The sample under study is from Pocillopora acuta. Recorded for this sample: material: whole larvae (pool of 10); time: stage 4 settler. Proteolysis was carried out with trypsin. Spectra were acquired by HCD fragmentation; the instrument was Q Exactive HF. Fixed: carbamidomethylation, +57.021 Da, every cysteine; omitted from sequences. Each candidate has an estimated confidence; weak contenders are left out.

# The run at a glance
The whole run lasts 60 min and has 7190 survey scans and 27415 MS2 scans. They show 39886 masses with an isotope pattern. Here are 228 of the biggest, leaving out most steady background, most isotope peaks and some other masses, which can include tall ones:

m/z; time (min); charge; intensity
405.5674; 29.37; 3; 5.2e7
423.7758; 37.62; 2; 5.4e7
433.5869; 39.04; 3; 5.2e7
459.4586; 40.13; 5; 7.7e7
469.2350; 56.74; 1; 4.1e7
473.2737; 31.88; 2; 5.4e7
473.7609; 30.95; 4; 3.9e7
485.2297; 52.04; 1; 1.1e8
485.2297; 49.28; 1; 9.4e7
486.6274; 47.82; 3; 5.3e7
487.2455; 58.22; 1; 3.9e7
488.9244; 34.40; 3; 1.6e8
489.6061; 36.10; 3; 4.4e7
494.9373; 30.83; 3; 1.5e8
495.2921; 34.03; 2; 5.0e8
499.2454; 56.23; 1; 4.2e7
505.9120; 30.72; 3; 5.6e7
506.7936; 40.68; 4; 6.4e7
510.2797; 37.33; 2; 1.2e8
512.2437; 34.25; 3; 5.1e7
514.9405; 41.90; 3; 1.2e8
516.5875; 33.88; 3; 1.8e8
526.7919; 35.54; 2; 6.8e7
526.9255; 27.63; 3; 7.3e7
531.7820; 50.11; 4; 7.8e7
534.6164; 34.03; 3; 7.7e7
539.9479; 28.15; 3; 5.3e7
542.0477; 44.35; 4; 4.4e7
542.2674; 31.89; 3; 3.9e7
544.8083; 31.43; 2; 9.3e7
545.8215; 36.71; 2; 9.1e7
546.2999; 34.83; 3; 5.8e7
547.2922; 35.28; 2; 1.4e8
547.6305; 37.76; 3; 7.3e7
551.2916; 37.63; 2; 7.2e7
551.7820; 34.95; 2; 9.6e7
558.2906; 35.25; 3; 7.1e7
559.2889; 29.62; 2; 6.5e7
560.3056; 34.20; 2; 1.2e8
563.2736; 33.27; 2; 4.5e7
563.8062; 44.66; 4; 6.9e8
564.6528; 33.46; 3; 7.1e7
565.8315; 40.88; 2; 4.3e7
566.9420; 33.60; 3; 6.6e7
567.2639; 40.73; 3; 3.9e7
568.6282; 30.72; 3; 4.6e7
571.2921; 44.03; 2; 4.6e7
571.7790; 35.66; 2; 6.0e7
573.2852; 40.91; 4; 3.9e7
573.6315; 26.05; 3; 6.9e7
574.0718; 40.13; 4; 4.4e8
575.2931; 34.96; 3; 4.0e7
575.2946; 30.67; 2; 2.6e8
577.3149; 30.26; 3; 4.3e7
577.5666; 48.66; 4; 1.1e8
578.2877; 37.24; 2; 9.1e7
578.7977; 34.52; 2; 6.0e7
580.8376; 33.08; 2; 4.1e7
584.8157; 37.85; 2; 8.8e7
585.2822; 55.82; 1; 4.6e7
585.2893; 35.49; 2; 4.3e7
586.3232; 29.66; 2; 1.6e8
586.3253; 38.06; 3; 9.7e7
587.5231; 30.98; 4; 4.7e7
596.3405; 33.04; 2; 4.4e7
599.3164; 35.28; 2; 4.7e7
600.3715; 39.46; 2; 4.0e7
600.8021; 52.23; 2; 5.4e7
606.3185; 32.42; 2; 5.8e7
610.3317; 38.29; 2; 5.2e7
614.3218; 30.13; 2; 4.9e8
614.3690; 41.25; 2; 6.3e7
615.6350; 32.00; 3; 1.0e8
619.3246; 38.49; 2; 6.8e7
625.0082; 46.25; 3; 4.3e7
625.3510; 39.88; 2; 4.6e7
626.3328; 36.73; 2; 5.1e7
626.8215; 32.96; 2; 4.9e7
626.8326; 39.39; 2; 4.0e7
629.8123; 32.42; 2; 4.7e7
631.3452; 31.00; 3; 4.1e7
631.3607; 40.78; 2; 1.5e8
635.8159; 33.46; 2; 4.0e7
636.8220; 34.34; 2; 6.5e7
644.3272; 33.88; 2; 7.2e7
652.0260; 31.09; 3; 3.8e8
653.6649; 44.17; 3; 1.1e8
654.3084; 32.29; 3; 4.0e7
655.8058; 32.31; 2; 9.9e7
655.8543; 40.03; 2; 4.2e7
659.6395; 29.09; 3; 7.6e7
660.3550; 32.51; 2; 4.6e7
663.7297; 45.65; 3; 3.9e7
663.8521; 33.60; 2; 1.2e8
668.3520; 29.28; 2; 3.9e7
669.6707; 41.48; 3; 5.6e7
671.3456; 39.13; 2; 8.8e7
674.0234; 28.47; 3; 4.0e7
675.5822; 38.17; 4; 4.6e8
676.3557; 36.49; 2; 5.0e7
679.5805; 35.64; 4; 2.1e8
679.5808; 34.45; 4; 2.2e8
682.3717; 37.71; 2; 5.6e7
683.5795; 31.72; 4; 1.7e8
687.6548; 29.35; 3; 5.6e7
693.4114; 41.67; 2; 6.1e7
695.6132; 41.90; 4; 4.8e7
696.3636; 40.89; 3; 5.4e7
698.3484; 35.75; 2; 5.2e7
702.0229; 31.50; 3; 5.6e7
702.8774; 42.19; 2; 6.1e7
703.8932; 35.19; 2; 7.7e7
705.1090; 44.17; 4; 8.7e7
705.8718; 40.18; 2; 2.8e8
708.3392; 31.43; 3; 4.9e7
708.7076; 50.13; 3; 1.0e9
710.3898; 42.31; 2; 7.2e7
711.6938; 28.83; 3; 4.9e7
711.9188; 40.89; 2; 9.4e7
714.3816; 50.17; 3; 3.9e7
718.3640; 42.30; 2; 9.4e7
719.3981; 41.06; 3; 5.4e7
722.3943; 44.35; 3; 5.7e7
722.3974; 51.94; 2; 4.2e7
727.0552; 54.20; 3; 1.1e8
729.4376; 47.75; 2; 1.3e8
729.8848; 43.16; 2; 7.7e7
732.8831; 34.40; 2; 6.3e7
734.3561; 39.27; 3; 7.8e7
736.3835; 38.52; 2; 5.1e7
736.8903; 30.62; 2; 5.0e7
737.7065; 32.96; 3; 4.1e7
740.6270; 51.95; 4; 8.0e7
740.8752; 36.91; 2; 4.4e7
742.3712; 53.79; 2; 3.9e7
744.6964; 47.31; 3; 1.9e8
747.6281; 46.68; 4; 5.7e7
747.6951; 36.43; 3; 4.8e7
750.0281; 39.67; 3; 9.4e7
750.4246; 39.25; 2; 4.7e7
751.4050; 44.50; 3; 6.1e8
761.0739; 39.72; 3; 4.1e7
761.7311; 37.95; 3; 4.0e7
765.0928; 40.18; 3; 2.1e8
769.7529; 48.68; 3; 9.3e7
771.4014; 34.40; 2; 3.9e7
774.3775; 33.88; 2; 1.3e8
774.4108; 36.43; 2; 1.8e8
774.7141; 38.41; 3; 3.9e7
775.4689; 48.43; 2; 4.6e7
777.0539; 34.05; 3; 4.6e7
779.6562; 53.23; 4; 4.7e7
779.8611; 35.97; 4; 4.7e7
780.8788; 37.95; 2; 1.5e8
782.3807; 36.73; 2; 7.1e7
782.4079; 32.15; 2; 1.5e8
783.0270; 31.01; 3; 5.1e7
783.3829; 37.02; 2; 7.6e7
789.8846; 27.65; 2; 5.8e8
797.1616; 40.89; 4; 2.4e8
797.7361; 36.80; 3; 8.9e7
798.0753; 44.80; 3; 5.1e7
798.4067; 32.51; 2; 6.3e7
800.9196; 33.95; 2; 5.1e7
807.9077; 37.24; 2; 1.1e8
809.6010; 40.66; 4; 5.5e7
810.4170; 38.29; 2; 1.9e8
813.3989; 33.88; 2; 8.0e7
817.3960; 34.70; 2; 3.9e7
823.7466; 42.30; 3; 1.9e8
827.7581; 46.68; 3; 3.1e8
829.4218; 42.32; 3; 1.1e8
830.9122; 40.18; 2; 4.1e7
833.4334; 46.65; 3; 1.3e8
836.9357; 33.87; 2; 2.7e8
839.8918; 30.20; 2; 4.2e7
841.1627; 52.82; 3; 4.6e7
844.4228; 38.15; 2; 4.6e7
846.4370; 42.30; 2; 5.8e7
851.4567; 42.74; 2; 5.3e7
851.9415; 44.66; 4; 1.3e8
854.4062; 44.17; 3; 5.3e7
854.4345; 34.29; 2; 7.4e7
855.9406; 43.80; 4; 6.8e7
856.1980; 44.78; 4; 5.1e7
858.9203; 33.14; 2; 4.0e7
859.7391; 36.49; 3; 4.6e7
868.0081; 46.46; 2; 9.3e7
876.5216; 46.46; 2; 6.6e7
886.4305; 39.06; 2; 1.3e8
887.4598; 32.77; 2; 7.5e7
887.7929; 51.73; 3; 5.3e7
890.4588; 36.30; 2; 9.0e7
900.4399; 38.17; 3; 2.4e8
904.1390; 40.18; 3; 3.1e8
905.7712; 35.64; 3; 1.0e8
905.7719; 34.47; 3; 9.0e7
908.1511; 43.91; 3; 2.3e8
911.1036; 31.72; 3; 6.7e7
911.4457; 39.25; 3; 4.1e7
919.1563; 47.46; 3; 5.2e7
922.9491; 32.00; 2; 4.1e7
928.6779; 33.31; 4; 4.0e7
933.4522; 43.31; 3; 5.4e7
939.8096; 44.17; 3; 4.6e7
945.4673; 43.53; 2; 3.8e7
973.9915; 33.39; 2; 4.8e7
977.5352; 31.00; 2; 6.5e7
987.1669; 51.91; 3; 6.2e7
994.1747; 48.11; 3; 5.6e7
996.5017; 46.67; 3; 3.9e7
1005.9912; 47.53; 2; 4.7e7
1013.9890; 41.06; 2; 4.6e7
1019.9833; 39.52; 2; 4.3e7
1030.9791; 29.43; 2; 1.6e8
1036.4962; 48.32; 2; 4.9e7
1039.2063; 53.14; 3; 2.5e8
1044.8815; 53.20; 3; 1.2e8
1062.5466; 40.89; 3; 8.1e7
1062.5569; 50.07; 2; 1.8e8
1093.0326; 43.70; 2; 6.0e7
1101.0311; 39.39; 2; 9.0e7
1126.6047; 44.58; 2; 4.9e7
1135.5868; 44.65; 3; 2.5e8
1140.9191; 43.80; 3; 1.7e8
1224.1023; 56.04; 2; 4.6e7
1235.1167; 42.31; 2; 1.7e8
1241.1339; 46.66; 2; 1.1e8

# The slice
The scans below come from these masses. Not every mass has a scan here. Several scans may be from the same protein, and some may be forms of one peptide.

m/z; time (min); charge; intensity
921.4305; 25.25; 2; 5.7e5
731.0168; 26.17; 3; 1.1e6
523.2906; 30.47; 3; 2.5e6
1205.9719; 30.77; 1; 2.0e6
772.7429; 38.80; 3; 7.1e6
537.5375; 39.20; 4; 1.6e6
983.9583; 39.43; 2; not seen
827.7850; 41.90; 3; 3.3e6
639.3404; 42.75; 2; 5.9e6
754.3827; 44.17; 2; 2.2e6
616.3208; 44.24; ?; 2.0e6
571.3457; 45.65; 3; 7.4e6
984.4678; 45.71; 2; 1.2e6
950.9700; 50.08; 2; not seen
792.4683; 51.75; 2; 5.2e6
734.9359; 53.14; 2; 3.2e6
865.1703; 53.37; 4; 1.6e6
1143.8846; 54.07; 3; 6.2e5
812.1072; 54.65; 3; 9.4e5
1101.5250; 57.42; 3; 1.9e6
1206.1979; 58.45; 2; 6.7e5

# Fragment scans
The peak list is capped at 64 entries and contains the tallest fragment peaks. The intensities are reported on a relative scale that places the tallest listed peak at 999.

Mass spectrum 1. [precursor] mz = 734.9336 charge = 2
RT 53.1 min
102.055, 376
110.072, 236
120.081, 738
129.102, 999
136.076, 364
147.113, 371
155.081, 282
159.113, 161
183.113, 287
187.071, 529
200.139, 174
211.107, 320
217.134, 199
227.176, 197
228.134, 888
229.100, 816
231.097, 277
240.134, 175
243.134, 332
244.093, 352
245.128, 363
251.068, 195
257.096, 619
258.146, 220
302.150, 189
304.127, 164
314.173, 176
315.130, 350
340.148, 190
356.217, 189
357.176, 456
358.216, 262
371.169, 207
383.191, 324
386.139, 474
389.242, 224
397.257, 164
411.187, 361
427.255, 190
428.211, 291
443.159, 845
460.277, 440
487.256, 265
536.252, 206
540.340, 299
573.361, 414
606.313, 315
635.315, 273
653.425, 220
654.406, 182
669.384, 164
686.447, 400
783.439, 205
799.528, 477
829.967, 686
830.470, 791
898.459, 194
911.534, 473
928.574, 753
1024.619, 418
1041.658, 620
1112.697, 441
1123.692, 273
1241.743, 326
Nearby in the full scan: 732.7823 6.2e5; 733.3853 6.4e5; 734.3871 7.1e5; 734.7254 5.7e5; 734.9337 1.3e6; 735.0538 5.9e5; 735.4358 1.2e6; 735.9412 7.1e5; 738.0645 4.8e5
Fragment ions: 147.113: y1 +K | 389.242: y3 +LE | 460.277: y4 +A | 573.361: y5 +L | 686.447: y6 +L | 799.528: y7 +I | 928.574: y8 +E | 1041.658: y9 +L | 1112.697: y10 +A | 1241.743: y11 +E | 228.134: b2 +LN | 357.176: b3 +E | 428.211: b4 +A | 129.102: y1-H2O | 258.146: y2-H2O | 911.534: y8-NH3 | 1024.619: y9-NH3 | 669.384: y12-H2O 2+ | 211.107: b2-NH3 | 340.148: b3-NH3 | 411.187: b4-NH3 | 200.139: a2 | 314.173: int(EAL) | 315.130: int(NEA) | 356.217: int(LEI) | 427.255: int(ALEI) | 102.055: imm(E)
Leading candidate: LNEALEILLALEK
Chance of being right: 0.99

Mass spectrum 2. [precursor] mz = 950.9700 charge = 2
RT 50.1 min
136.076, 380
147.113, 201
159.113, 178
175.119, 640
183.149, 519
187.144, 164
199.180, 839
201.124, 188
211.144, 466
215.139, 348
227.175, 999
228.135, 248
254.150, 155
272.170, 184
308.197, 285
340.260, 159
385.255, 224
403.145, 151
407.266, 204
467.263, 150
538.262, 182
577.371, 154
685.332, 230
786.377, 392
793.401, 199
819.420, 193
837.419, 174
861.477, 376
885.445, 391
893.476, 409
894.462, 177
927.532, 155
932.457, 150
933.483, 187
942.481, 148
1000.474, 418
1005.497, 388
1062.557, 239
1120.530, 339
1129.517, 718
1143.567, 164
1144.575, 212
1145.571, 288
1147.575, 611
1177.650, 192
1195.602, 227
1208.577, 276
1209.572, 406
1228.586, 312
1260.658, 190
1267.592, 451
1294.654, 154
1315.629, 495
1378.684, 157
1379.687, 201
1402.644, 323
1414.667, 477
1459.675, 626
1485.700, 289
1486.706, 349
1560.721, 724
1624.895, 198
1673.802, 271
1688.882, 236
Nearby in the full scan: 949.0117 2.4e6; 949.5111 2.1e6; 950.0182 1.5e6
Fragment ions: 175.119: y1 +R | 819.420: y7 | 1005.497: y8 +W | 1120.530: y9 +D | 1267.592: y10 +F | 1414.667: y11 +F | 1485.700: y12 +A | 1209.572: b11 | 467.263: b6-H2O | 159.113: a2 | 1486.706: y12 13C
Leading candidate: SVGGLAFFDWESTDLVR at M+2
Chance of being right: 0.99

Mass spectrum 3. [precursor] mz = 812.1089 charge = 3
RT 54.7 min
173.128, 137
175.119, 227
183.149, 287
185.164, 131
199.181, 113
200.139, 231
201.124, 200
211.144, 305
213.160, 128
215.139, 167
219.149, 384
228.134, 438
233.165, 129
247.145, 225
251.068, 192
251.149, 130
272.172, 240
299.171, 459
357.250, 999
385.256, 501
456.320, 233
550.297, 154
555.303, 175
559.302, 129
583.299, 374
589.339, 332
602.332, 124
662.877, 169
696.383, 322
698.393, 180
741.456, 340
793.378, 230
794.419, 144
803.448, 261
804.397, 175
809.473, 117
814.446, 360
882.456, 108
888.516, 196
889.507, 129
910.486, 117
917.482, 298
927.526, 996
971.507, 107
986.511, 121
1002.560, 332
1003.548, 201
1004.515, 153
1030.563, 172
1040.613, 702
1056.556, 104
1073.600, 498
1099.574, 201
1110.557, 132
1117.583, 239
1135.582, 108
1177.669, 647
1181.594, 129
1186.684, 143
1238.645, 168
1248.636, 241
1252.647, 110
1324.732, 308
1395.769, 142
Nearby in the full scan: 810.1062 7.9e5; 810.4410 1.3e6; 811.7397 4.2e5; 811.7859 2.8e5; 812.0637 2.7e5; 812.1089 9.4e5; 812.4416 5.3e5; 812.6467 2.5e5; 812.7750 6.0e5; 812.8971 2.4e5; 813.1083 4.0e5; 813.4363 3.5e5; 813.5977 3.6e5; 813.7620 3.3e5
Fragment ions: 357.250: y3 +PIK | 456.320: y4 +V | 741.456: y7 +GEV | 888.516: y8 +F | 1002.560: y9 +N | 1073.600: y10 +A | 1186.684: y11 +I | 247.145: b2 +FV | 804.397: b7 | 917.482: b8 +L | 1030.563: b9 +L | 1117.583: b10 +S | 559.302: b10 2+ | 1248.636: b11 +M | 1056.556: y10-NH3 | 1099.574: b10-H2O | 550.297: b10-H2O 2+ | 1135.582: b21-H2O 2+ | 219.149: a2 | 299.171: int(IAN)
Leading candidate: FVADKDQLLSMIANFGEVVPIK
Chance of being right: 0.99

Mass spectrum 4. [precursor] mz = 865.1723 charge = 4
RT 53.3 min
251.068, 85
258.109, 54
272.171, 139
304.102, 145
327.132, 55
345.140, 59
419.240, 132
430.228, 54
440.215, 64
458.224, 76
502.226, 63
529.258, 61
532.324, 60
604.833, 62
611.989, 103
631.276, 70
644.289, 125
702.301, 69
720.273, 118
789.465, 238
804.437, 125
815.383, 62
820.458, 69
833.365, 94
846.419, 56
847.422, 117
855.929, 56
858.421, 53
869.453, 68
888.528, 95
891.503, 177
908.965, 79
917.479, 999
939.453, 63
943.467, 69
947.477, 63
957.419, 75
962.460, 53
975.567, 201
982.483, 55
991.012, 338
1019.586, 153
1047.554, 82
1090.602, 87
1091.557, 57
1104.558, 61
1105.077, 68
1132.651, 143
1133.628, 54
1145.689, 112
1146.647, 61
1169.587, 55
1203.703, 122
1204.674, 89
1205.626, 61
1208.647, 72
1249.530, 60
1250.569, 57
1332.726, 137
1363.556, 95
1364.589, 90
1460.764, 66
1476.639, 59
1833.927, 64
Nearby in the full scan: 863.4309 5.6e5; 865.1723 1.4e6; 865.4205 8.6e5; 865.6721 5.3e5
Fragment ions: 820.458: y6 | 891.503: y7 +A | 1132.651: y9 +LQ | 1203.703: y10 +A | 1332.726: y11 +E | 1460.764: y12 +Q | 804.437: y13 2+ +F | 1833.927: y15 +PE | 917.479: y15 2+ | 611.989: y15 3+ | 991.012: y16 2+ +F | 1047.554: y17 2+ +L | 1104.558: y18 2+ +N | 258.109: b3 +AAD | 345.140: b4 +S | 458.224: b5 +L | 529.258: b6 +A | 644.289: b7 +D | 957.419: b10 +PSE | 1249.530: b12 +YE | 1363.556: b13 +N | 1476.639: b14 +L | 908.965: y15-NH3 2+ | 982.483: y16-NH3 2+ | 327.132: b4-H2O | 440.215: b5-H2O | 430.228: a5 | 502.226: int(PEFQ) | 631.276: int(PEFQE)
Leading candidate: AADSLADPSEYENLFPEFQEALQAEQFLKR at M+1
Chance of being right: 0.90
Alternatives: AADSLADPSEYEN[+0.9840]LFPEFQEALQAEQFLKR, probability 0.10
A deamidated peptide is hard to tell from a heavier isotope of the unmodified one.

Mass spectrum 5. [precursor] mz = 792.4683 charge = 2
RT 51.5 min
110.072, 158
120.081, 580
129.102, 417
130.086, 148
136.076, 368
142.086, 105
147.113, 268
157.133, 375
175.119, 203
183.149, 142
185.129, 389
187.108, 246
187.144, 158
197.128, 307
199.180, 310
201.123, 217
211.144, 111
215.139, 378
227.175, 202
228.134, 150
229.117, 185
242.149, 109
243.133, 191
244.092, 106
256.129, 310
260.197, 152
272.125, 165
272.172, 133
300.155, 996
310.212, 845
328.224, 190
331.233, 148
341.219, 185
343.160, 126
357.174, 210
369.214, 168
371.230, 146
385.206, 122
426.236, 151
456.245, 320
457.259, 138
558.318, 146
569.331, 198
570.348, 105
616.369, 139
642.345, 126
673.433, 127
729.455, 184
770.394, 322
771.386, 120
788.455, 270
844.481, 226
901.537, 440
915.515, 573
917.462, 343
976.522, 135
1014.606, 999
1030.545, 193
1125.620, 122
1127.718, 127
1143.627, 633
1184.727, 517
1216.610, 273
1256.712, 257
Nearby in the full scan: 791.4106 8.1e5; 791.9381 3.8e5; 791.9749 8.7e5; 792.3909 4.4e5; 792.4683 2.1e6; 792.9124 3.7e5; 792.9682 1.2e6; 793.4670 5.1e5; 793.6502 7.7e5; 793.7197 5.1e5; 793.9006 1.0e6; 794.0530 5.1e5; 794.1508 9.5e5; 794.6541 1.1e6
Fragment ions: 147.113: y1 +K | 260.197: y2 +L | 616.369: y5 +NEL | 729.455: y6 +L | 844.481: y7 +D | 915.515: y8 +A | 1143.627: y10 +EV | 1256.712: y11 +I | 215.139: b2 +LT | 328.224: b3 +L | 570.348: b5 +IE | 129.102: y1-H2O | 130.086: y1-NH3 | 1125.620: y10-H2O | 197.128: b2-H2O | 310.212: b3-H2O | 187.144: a2 | 300.155: int(EVA) | 343.160: int(DLN)
Leading candidate: LTLIEVADLNELLK
Chance of being right: 0.99

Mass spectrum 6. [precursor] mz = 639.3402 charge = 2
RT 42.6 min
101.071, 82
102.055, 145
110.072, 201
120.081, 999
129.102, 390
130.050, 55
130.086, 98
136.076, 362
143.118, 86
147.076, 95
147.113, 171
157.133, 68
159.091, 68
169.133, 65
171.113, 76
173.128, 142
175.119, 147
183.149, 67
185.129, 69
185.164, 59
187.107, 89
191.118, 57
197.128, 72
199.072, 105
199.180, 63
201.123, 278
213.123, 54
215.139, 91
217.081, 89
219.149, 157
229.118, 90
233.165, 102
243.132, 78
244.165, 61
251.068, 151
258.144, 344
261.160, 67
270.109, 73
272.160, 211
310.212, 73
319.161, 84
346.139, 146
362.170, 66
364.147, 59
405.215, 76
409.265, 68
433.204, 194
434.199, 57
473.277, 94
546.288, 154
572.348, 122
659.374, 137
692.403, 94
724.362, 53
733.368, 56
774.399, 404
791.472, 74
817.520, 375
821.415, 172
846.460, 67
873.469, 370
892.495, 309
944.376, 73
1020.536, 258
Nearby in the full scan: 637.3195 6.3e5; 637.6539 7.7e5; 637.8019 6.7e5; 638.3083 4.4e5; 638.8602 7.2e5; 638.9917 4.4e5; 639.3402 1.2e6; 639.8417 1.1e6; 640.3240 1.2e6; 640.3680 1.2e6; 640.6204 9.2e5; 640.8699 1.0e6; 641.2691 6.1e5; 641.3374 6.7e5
Fragment ions: 147.113: y1 +K | 319.161: y3 +GD | 433.204: y4 +N | 546.288: y5 +L | 659.374: y6 +L | 774.399: y7 +D | 873.469: y8 +V | 1020.536: y9 +F | 258.144: b3 +SGL | 405.215: b4 +F | 129.102: y1-H2O | 130.086: y1-NH3 | 362.170: int(FVD) | 120.081: imm(F)
Leading candidate: SGLFVDLLNGDK
Chance of being right: 0.99

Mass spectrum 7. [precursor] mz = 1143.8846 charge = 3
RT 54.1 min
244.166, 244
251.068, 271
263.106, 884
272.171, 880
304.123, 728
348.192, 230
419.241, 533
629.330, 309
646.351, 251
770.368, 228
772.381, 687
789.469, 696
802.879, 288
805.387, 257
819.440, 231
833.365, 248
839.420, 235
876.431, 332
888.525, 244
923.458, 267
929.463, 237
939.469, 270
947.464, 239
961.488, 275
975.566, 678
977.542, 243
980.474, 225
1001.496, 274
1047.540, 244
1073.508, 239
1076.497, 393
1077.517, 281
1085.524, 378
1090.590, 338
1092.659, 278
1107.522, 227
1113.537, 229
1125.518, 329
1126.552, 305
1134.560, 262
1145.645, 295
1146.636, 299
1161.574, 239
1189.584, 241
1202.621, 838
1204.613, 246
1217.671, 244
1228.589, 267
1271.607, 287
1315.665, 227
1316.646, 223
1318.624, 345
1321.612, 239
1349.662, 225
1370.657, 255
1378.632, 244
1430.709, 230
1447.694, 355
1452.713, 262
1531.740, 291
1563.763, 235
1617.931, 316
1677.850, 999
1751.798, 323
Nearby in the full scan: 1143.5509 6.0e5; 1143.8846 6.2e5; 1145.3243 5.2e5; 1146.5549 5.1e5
Fragment ions: nothing assigned
Leading candidate: unknown

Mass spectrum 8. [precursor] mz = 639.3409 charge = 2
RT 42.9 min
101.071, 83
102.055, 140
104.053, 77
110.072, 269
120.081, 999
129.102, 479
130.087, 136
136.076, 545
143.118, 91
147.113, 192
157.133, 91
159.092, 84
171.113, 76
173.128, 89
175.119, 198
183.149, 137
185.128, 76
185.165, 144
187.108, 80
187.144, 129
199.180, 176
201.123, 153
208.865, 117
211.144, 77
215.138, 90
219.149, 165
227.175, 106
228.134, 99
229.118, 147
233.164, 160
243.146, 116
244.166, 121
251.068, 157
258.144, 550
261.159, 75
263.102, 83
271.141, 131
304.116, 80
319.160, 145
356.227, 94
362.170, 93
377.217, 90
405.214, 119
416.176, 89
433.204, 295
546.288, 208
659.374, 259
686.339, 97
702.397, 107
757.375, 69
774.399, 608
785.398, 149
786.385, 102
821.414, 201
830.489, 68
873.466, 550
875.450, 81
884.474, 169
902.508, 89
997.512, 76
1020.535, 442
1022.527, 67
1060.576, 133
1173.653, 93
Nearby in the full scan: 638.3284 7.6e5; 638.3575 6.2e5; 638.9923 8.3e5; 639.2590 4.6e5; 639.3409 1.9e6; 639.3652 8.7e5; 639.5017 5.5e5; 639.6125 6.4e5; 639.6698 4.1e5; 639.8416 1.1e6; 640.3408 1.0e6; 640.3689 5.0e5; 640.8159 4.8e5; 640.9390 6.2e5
Same precursor as scan 6 and at about the same time. Recurring here: that scan's y1, y3, y4, y5, y6, y7, y8 and y9.
Fragment ions: 147.113: y1 +K | 319.160: y3 +GD | 433.204: y4 +N | 546.288: y5 +L | 659.374: y6 +L | 774.399: y7 +D | 873.466: y8 +V | 1020.535: y9 +F | 258.144: b3 +SGL | 405.214: b4 +F | 129.102: y1-H2O | 130.087: y1-NH3 | 416.176: y4-NH3 | 757.375: y7-NH3 | 377.217: a4 | 143.118: int(GL-CO) | 171.113: int(GL) | 199.180: int(LL-CO) | 201.123: int(DL-CO) | 227.175: int(LL) | 228.134: int(LN) | 229.118: int(DL) | 233.164: int(LF-CO) | 261.159: int(LF) | 362.170: int(FVD) | 120.081: imm(F)
Leading candidate: SGLFVDLLNGDK
Chance of being right: 0.99

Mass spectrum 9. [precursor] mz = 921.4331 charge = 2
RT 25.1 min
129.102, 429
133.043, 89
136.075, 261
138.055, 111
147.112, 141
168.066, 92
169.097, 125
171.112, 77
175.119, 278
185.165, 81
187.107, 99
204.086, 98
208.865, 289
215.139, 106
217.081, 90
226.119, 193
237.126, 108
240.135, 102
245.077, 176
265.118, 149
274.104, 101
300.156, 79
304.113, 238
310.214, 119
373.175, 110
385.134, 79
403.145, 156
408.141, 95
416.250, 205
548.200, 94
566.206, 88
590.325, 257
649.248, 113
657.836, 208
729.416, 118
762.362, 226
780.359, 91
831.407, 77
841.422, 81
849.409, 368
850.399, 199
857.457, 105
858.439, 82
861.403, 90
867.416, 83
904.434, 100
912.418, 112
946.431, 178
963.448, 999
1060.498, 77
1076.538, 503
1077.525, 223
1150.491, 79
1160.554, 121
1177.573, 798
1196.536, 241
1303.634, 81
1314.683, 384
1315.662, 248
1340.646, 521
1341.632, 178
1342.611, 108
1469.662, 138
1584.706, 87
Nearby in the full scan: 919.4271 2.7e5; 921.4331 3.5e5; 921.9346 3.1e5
Fragment ions: 175.119: y1 +R | 590.325: y5 | 762.362: y7 +GD | 849.409: y8 +S | 963.448: y9 +N | 1076.538: y10 +I | 1177.573: y11 +T | 1340.646: y12 +Y | 1469.662: y13 +E | 1584.706: y14 +D | 187.107: b2 +VS | 373.175: b4 +AD | 831.407: y8-H2O | 946.431: y9-NH3 | 1160.554: y11-NH3 | 169.097: b2-H2O | 240.135: b3-H2O | 861.403: b8-H2O | 912.418: precursor-H2O 2+ | 215.139: int(TI) | 217.081: int(DE-CO) | 245.077: int(DE) | 265.118: int(YT) | 274.104: int(SAD) | 403.145: int(SADE) | 408.141: int(DEY) | 136.075: imm(Y)
Leading candidate: VSADEYTINSGDNSLTR
Chance of being right: 0.99

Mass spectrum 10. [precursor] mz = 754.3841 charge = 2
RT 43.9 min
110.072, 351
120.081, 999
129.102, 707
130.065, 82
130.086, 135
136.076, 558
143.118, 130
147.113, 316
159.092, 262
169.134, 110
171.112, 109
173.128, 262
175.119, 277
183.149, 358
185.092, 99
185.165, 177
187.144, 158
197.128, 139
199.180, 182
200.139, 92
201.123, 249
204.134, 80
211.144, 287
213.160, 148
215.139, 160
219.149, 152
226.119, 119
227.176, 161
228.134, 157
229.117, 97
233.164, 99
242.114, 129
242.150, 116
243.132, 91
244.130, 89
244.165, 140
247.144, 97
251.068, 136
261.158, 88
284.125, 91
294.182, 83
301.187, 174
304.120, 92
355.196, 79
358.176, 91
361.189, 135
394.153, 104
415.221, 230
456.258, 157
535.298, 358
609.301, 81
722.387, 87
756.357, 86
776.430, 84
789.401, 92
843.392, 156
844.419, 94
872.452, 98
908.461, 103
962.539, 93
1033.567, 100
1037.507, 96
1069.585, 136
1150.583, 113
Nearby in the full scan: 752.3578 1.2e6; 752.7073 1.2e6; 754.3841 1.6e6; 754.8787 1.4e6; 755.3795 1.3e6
Fragment ions: 147.113: y1 +K | 609.301: y5 | 722.387: y6 +L | 908.461: y7 +W | 1037.507: y8 +E | 1150.583: y9 +L | 358.176: b3 +M[+15.9949]PL | 129.102: y1-H2O | 130.086: y1-NH3 | 294.182: b3-CH4SO | 136.076: imm(Y) | 159.092: imm(W)
Leading candidate: M[+15.9949]PLLEWLANNYK
Chance of being right: 0.98

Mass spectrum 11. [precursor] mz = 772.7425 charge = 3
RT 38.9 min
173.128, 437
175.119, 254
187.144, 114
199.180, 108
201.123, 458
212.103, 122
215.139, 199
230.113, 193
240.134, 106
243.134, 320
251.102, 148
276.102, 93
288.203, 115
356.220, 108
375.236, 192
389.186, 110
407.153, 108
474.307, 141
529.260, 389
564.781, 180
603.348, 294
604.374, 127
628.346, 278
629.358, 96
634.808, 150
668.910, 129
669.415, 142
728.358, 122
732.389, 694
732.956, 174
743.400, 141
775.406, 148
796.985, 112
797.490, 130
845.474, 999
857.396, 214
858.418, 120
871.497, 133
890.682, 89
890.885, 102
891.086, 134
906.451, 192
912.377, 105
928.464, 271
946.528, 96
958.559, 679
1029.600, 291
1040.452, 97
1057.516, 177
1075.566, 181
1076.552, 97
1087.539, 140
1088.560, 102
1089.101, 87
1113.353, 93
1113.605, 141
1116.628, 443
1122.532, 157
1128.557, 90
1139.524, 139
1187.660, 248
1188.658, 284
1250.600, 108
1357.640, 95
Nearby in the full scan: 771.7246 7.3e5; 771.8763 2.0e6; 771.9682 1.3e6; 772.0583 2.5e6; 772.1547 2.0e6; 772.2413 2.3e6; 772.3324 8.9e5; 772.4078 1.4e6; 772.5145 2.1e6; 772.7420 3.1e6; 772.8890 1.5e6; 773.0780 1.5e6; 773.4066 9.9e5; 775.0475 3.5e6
Fragment ions: nothing assigned
Leading candidate: unidentified

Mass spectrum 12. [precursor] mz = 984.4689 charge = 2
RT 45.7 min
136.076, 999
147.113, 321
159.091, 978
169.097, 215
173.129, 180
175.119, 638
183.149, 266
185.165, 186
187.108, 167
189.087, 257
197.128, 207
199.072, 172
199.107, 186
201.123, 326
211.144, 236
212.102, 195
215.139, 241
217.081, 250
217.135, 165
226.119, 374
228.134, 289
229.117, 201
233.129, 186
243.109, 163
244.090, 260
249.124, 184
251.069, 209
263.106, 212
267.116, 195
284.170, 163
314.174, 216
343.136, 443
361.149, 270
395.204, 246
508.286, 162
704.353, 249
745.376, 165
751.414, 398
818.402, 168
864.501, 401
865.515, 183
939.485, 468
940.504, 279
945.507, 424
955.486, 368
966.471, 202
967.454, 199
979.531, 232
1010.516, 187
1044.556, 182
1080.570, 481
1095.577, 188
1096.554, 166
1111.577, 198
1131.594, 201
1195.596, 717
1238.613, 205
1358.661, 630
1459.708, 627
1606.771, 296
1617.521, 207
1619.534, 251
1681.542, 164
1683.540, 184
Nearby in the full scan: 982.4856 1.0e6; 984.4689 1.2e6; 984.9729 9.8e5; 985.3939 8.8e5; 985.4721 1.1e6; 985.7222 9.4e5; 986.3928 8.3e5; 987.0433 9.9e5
Fragment ions: 175.119: y1 +R | 395.204: y3 +GY | 508.286: y4 +I | 751.414: y7 +GSV | 864.501: y8 +L | 979.531: y9 +D | 1080.570: y10 +T | 1195.596: y11 +D | 1358.661: y12 +Y | 1459.708: y13 +T | 1606.771: y14 +F | 361.149: b3 +SSW | 343.136: b3-H2O | 169.097: int(SV-H2O) | 187.108: int(SV) | 189.087: int(DT-CO) | 199.072: int(DT-H2O) | 201.123: int(DL-CO) | 217.081: int(DT) | 229.117: int(DL) | 249.124: int(FT) | 136.076: imm(Y) | 159.091: imm(W)
Leading candidate: SSWFTYDTDLGSVIGYR at M+1
Chance of being right: 0.99

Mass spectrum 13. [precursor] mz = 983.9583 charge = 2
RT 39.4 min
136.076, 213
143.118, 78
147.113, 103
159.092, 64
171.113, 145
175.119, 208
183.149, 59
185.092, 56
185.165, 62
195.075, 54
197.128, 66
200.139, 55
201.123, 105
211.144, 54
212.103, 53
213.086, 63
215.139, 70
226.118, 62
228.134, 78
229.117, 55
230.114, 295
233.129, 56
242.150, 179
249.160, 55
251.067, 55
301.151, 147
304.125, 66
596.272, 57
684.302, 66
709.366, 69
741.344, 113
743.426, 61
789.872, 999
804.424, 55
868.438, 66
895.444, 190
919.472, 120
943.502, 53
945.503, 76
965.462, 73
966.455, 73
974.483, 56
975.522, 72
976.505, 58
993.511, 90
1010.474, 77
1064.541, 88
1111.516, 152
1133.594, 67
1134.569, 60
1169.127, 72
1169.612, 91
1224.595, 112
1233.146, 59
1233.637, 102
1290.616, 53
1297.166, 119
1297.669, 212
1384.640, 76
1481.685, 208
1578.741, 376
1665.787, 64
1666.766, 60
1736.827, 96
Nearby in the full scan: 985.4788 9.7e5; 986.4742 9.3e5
Fragment ions: nothing assigned
Leading candidate: no peptide assigned

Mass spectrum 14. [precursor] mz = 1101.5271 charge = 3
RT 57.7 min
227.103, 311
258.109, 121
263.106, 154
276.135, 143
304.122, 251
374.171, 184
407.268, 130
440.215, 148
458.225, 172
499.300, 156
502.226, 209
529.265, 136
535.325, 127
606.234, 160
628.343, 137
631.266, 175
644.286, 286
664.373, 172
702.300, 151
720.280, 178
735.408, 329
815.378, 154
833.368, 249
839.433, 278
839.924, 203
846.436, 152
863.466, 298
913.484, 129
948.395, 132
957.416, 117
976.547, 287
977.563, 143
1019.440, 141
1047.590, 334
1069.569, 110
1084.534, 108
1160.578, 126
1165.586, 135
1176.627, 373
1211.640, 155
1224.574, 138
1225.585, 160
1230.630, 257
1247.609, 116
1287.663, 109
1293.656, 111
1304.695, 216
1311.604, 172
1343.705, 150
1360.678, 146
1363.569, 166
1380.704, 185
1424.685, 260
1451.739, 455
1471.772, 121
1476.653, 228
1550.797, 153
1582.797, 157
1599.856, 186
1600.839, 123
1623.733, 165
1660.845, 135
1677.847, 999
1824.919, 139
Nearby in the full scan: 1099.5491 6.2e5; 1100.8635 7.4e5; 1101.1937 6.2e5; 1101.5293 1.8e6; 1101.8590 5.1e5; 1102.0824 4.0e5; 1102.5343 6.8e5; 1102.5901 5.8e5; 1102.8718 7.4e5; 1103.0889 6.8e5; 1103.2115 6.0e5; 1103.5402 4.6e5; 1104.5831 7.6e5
Fragment ions: 407.268: y3 +FLK | 535.325: y4 +Q | 664.373: y5 +E | 735.408: y6 +A | 863.466: y7 +Q | 976.547: y8 +L | 1047.590: y9 +A | 1176.627: y10 +E | 1304.695: y11 +Q | 1451.739: y12 +F | 1677.847: y14 +PE | 839.433: y14 2+ | 1824.919: y15 +F | 258.109: b3 +AAD | 458.225: b5 +SL | 529.265: b6 +A | 644.286: b7 +D | 957.416: b10 +PSE | 1363.569: b13 +YEN | 1476.653: b14 +L | 1623.733: b15 +F | 846.436: y7-NH3 | 1287.663: y11-NH3 | 1660.845: y14-NH3 | 440.215: b5-H2O | 227.103: int(PE) | 276.135: int(FQ) | 374.171: int(FPE) | 720.280: int(PSEYEN)
Leading candidate: AADSLADPSEYENLFPEFQEALQAEQFLK at M+2
Chance of being right: 0.99

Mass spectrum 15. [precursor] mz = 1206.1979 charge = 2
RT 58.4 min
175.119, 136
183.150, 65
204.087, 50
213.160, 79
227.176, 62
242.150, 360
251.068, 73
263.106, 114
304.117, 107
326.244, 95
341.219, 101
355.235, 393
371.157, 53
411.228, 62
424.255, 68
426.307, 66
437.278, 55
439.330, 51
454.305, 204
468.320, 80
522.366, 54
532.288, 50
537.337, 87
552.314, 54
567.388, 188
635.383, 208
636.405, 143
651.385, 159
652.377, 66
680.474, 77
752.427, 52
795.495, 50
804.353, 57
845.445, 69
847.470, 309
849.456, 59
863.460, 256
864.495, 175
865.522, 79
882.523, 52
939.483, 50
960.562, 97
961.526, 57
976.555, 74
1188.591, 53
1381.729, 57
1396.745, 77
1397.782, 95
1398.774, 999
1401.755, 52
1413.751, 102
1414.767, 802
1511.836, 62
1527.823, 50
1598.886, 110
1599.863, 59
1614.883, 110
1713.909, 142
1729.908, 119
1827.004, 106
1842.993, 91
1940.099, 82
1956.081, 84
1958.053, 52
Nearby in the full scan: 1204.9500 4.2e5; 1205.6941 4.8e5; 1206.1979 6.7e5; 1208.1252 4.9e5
Fragment ions: 341.219: y3 +PPK | 454.305: y4 +I | 567.388: y5 +I | 680.474: y6 +L | 227.176: b2 +LI | 1398.774: b14 | 1729.908: b17 +MIS | 1842.993: b18 +L | 1956.081: b19 +I | 437.278: y4-NH3 | 1381.729: b14-NH3
Leading candidate: LIKSLEAARGNGTSMISLIIPPK at M+2
Chance of being right: 0.55
Alternatives: VLLLDETIVPASM[+15.9949]AQLRQRLK at M+1, probability 0.10
The evidence is split between these peptides.

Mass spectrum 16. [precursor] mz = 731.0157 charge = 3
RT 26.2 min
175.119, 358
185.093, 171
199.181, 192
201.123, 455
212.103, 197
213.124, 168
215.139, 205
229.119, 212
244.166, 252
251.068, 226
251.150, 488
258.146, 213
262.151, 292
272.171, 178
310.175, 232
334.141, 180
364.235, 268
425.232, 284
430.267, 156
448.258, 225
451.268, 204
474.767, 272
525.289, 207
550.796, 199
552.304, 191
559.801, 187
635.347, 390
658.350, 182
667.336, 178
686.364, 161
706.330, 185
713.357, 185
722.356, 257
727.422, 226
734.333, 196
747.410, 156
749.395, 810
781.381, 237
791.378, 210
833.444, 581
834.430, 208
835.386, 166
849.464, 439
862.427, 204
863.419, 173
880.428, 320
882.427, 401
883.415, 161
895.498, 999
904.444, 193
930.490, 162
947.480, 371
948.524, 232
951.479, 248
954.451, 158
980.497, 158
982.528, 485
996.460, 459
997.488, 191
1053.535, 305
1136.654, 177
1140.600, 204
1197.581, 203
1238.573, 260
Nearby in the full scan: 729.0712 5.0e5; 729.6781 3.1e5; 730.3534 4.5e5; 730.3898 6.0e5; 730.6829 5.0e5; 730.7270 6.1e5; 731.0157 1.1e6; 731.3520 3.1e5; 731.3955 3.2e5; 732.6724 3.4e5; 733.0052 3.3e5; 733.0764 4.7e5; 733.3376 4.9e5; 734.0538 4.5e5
Fragment ions: 552.304: y4 | 667.336: y5 +D | 781.381: y6 +N | 882.427: y7 +T | 996.460: y8 +N | 1238.573: y10 +NQ | 251.150: b2 +LH | 364.235: b3 +I | 451.268: b4 +S | 635.347: b6 +PS | 749.395: b7 +N | 880.428: b8 +M | 951.479: b9 +A | 258.146: y2-H2O | 862.427: b8-H2O | 863.419: b8-NH3
Leading candidate: LHISPSNMANQNTNDYLEK at M+2
Chance of being right: 0.98

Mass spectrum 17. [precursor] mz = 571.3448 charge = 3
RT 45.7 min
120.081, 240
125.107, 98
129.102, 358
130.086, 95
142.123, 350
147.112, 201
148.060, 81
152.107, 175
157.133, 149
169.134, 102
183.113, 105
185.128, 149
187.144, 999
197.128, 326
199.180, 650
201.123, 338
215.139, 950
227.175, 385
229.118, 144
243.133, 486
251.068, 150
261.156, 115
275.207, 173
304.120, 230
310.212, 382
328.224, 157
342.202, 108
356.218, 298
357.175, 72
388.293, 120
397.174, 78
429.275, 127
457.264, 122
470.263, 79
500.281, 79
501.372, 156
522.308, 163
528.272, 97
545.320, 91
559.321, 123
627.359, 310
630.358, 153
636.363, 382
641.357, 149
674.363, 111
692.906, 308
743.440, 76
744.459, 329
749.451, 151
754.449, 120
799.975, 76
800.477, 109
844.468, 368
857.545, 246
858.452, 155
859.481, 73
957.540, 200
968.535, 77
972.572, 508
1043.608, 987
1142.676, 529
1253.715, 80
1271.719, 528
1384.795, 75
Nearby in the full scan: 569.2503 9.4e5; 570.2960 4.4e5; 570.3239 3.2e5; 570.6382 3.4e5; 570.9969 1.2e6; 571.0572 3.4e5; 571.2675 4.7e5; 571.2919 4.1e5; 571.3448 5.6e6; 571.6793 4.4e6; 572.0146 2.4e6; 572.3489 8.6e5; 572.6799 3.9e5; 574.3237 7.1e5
Against scan 5, the neutral mass is about 128.09 Da heavier. Shared peaks include that scan's b2, b3 and y1. Moved by the same mass: scan 5's y2 to 388.293 (y3 here), y5 to 744.459 (y6 here), y6 to 857.545 (y7 here), y7 to 972.572 (y8 here), y8 to 1043.608 (y9 here).
Fragment ions: 147.112: y1 +K | 275.207: y2 +K | 388.293: y3 +L | 501.372: y4 +L | 744.459: y6 +NE | 857.545: y7 +L | 429.275: y7 2+ | 972.572: y8 +D | 1043.608: y9 +A | 522.308: y9 2+ | 1142.676: y10 +V | 1271.719: y11 +E | 636.363: y11 2+ | 1384.795: y12 +I | 692.906: y12 2+ | 749.451: y13 2+ +L | 799.975: y14 2+ +T | 215.139: b2 +LT | 328.224: b3 +L | 129.102: y1-H2O | 130.086: y1-NH3 | 1253.715: y11-H2O | 627.359: y11-H2O 2+ | 197.128: b2-H2O | 310.212: b3-H2O | 187.144: a2 | 199.180: int(LI-CO) | 201.123: int(EV-CO) | 227.175: int(LI) | 229.118: int(EV) | 243.133: int(IE) | 342.202: int(IEV) | 356.218: int(LIE) | 357.175: int(LNE) | 457.264: int(TLIE) | 470.263: int(LNEL) | 800.477: y14 2+ 13C
Leading candidate: LTLIEVADLNELLKK
Chance of being right: 0.99

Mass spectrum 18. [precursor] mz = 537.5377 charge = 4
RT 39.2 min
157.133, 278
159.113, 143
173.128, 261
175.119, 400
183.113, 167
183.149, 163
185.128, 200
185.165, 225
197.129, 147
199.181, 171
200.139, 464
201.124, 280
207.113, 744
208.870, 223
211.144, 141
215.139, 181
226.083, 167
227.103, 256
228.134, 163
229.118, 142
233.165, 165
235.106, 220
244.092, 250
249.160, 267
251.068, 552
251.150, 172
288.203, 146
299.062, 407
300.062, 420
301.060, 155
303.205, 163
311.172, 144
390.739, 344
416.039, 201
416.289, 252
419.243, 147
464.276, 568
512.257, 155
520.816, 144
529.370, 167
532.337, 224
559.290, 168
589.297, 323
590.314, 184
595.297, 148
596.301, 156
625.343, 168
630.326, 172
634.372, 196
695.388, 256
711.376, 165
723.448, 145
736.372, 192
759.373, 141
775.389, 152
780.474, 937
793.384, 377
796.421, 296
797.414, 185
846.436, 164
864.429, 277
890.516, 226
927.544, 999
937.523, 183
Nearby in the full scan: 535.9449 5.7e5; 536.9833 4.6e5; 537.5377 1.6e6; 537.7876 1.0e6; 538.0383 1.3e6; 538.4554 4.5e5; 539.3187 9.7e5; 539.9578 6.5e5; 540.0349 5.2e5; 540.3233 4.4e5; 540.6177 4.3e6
Fragment ions: 303.205: y3 +GVK | 416.289: y4 +L | 529.370: y5 +L | 723.448: y7 +GH | 780.474: y8 +G | 390.739: y8 2+ | 927.544: y9 +F | 464.276: y9 2+ | 520.816: y10 2+ +I | 235.106: b2 +SF | 589.297: b5 +KPE | 736.372: b6 +F | 793.384: b7 +G | 864.429: b8 +A | 775.389: b7-H2O | 207.113: a2
Leading candidate: SFKPEFGAENIFGGHLLGVK
Chance of being right: 0.99

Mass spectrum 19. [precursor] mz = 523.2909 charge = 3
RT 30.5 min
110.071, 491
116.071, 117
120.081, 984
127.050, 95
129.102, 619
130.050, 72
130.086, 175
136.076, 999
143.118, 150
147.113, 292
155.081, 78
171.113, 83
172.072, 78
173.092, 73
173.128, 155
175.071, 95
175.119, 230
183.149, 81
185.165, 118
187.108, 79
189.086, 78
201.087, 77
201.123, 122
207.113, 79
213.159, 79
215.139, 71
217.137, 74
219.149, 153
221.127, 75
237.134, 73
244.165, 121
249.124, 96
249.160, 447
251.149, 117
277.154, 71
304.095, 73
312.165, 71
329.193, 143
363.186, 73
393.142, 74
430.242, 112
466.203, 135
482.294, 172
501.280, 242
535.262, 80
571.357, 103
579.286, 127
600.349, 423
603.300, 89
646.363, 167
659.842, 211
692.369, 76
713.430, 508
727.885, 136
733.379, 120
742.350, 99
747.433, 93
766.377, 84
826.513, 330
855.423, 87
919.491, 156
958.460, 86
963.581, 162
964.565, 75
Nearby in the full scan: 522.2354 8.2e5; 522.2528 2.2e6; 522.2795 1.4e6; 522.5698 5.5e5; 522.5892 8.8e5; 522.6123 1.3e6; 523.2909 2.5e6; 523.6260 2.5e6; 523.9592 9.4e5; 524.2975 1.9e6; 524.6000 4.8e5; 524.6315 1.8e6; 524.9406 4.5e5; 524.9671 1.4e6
Fragment ions: 175.119: y1 +R | 329.193: y3 +PG | 430.242: y4 +T | 501.280: y5 +A | 600.349: y6 +V | 713.430: y7 +I | 826.513: y8 +L | 963.581: y9 +H | 482.294: y9 2+ | 646.363: y12 2+ +NDV | 727.885: y13 2+ +Y | 277.154: b2 +LY | 742.350: b6 | 855.423: b7 +L | 312.165: y3-NH3 | 207.113: y4-NH3 2+ | 249.160: a2 | 143.118: int(VA-CO) | 155.081: int(PG) | 171.113: int(VA) | 173.092: int(AT) | 185.165: int(IV-CO) | 213.159: int(IV) | 237.134: int(VH) | 251.149: int(HL) | 393.142: int(YND) | 466.203: int(NDVH) | 110.071: imm(H) | 136.076: imm(Y)
Leading candidate: LYNDVHLIVATPGR
Chance of being right: 0.99

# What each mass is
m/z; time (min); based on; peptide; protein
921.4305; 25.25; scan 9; VSADEYTINSGDNSLTR; MRH domain-containing protein (A0A3M6T4B1)
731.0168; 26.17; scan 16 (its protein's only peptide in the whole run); LHISPSNMANQNTNDYLEK at M+2; histone deacetylase (A0A3M6UEF8) (rests on one peptide)
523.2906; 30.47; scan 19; LYNDVHLIVATPGR; RNA helicase (A0A3M6TLA9)
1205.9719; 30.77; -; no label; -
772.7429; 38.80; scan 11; no label; -
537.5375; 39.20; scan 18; SFKPEFGAENIFGGHLLGVK; Coatomer subunit beta' (A0A3M6T9T2)
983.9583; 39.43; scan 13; no label; -
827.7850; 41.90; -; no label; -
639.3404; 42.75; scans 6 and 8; SGLFVDLLNGDK; MRH domain-containing protein (A0A3M6T4B1)
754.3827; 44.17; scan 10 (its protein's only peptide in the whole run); M[+15.9949]PLLEWLANNYK; Eukaryotic peptide chain release factor subunit 1 (A0A3M6U771) (rests on one peptide)
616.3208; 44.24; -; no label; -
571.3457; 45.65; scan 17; LTLIEVADLNELLKK; Large ribosomal subunit protein bL12m (A0A3M6UG73)
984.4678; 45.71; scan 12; SSWFTYDTDLGSVIGYR at M+1; MRH domain-containing protein (A0A3M6T4B1)
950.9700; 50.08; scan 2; SVGGLAFFDWESTDLVR at M+2; Coatomer subunit beta' (A0A3M6T9T2)
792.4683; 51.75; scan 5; LTLIEVADLNELLK; Large ribosomal subunit protein bL12m (A0A3M6UG73)
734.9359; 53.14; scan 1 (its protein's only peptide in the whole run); LNEALEILLALEK; PCI domain-containing protein (A0A3M6UQ20) (rests on one peptide)
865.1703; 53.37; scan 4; AADSLADPSEYENLFPEFQEALQAEQFLKR at M+1; Coatomer subunit beta' (A0A3M6T9T2)
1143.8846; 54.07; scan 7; no label; -
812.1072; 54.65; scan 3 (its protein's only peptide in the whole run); FVADKDQLLSMIANFGEVVPIK; CUE domain-containing protein (A0AAU9X238) (rests on one peptide)
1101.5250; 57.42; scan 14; AADSLADPSEYENLFPEFQEALQAEQFLK at M+2; Coatomer subunit beta' (A0A3M6T9T2)
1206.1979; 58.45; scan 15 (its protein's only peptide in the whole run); LIKSLEAARGNGTSMISLIIPPK at M+2 (uncertain); Eukaryotic peptide chain release factor subunit 1 (A0A3M6U771), if the peptide is right (rests on one peptide)

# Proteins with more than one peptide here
- Scans 2, 4, 14 and 18: 4 peptides of Coatomer subunit beta' (pdam_00003082, A0A3M6T9T2, Pocillopora damicornis). These scans cover residues 422-458 and 783-812 of its 962 residues.
- Scans 5 and 17: 2 peptides of Large ribosomal subunit protein bL12m (pdam_00004240, A0A3M6UG73, Pocillopora damicornis). These scans cover residues 86-100 of its 207 residues.
- Scans 6, 8, 9 and 12: 3 peptides of MRH domain-containing protein (pdam_00010200, A0A3M6T4B1, Pocillopora damicornis). These scans cover residues 142-158, 765-781 and 788-799 of its 1002 residues.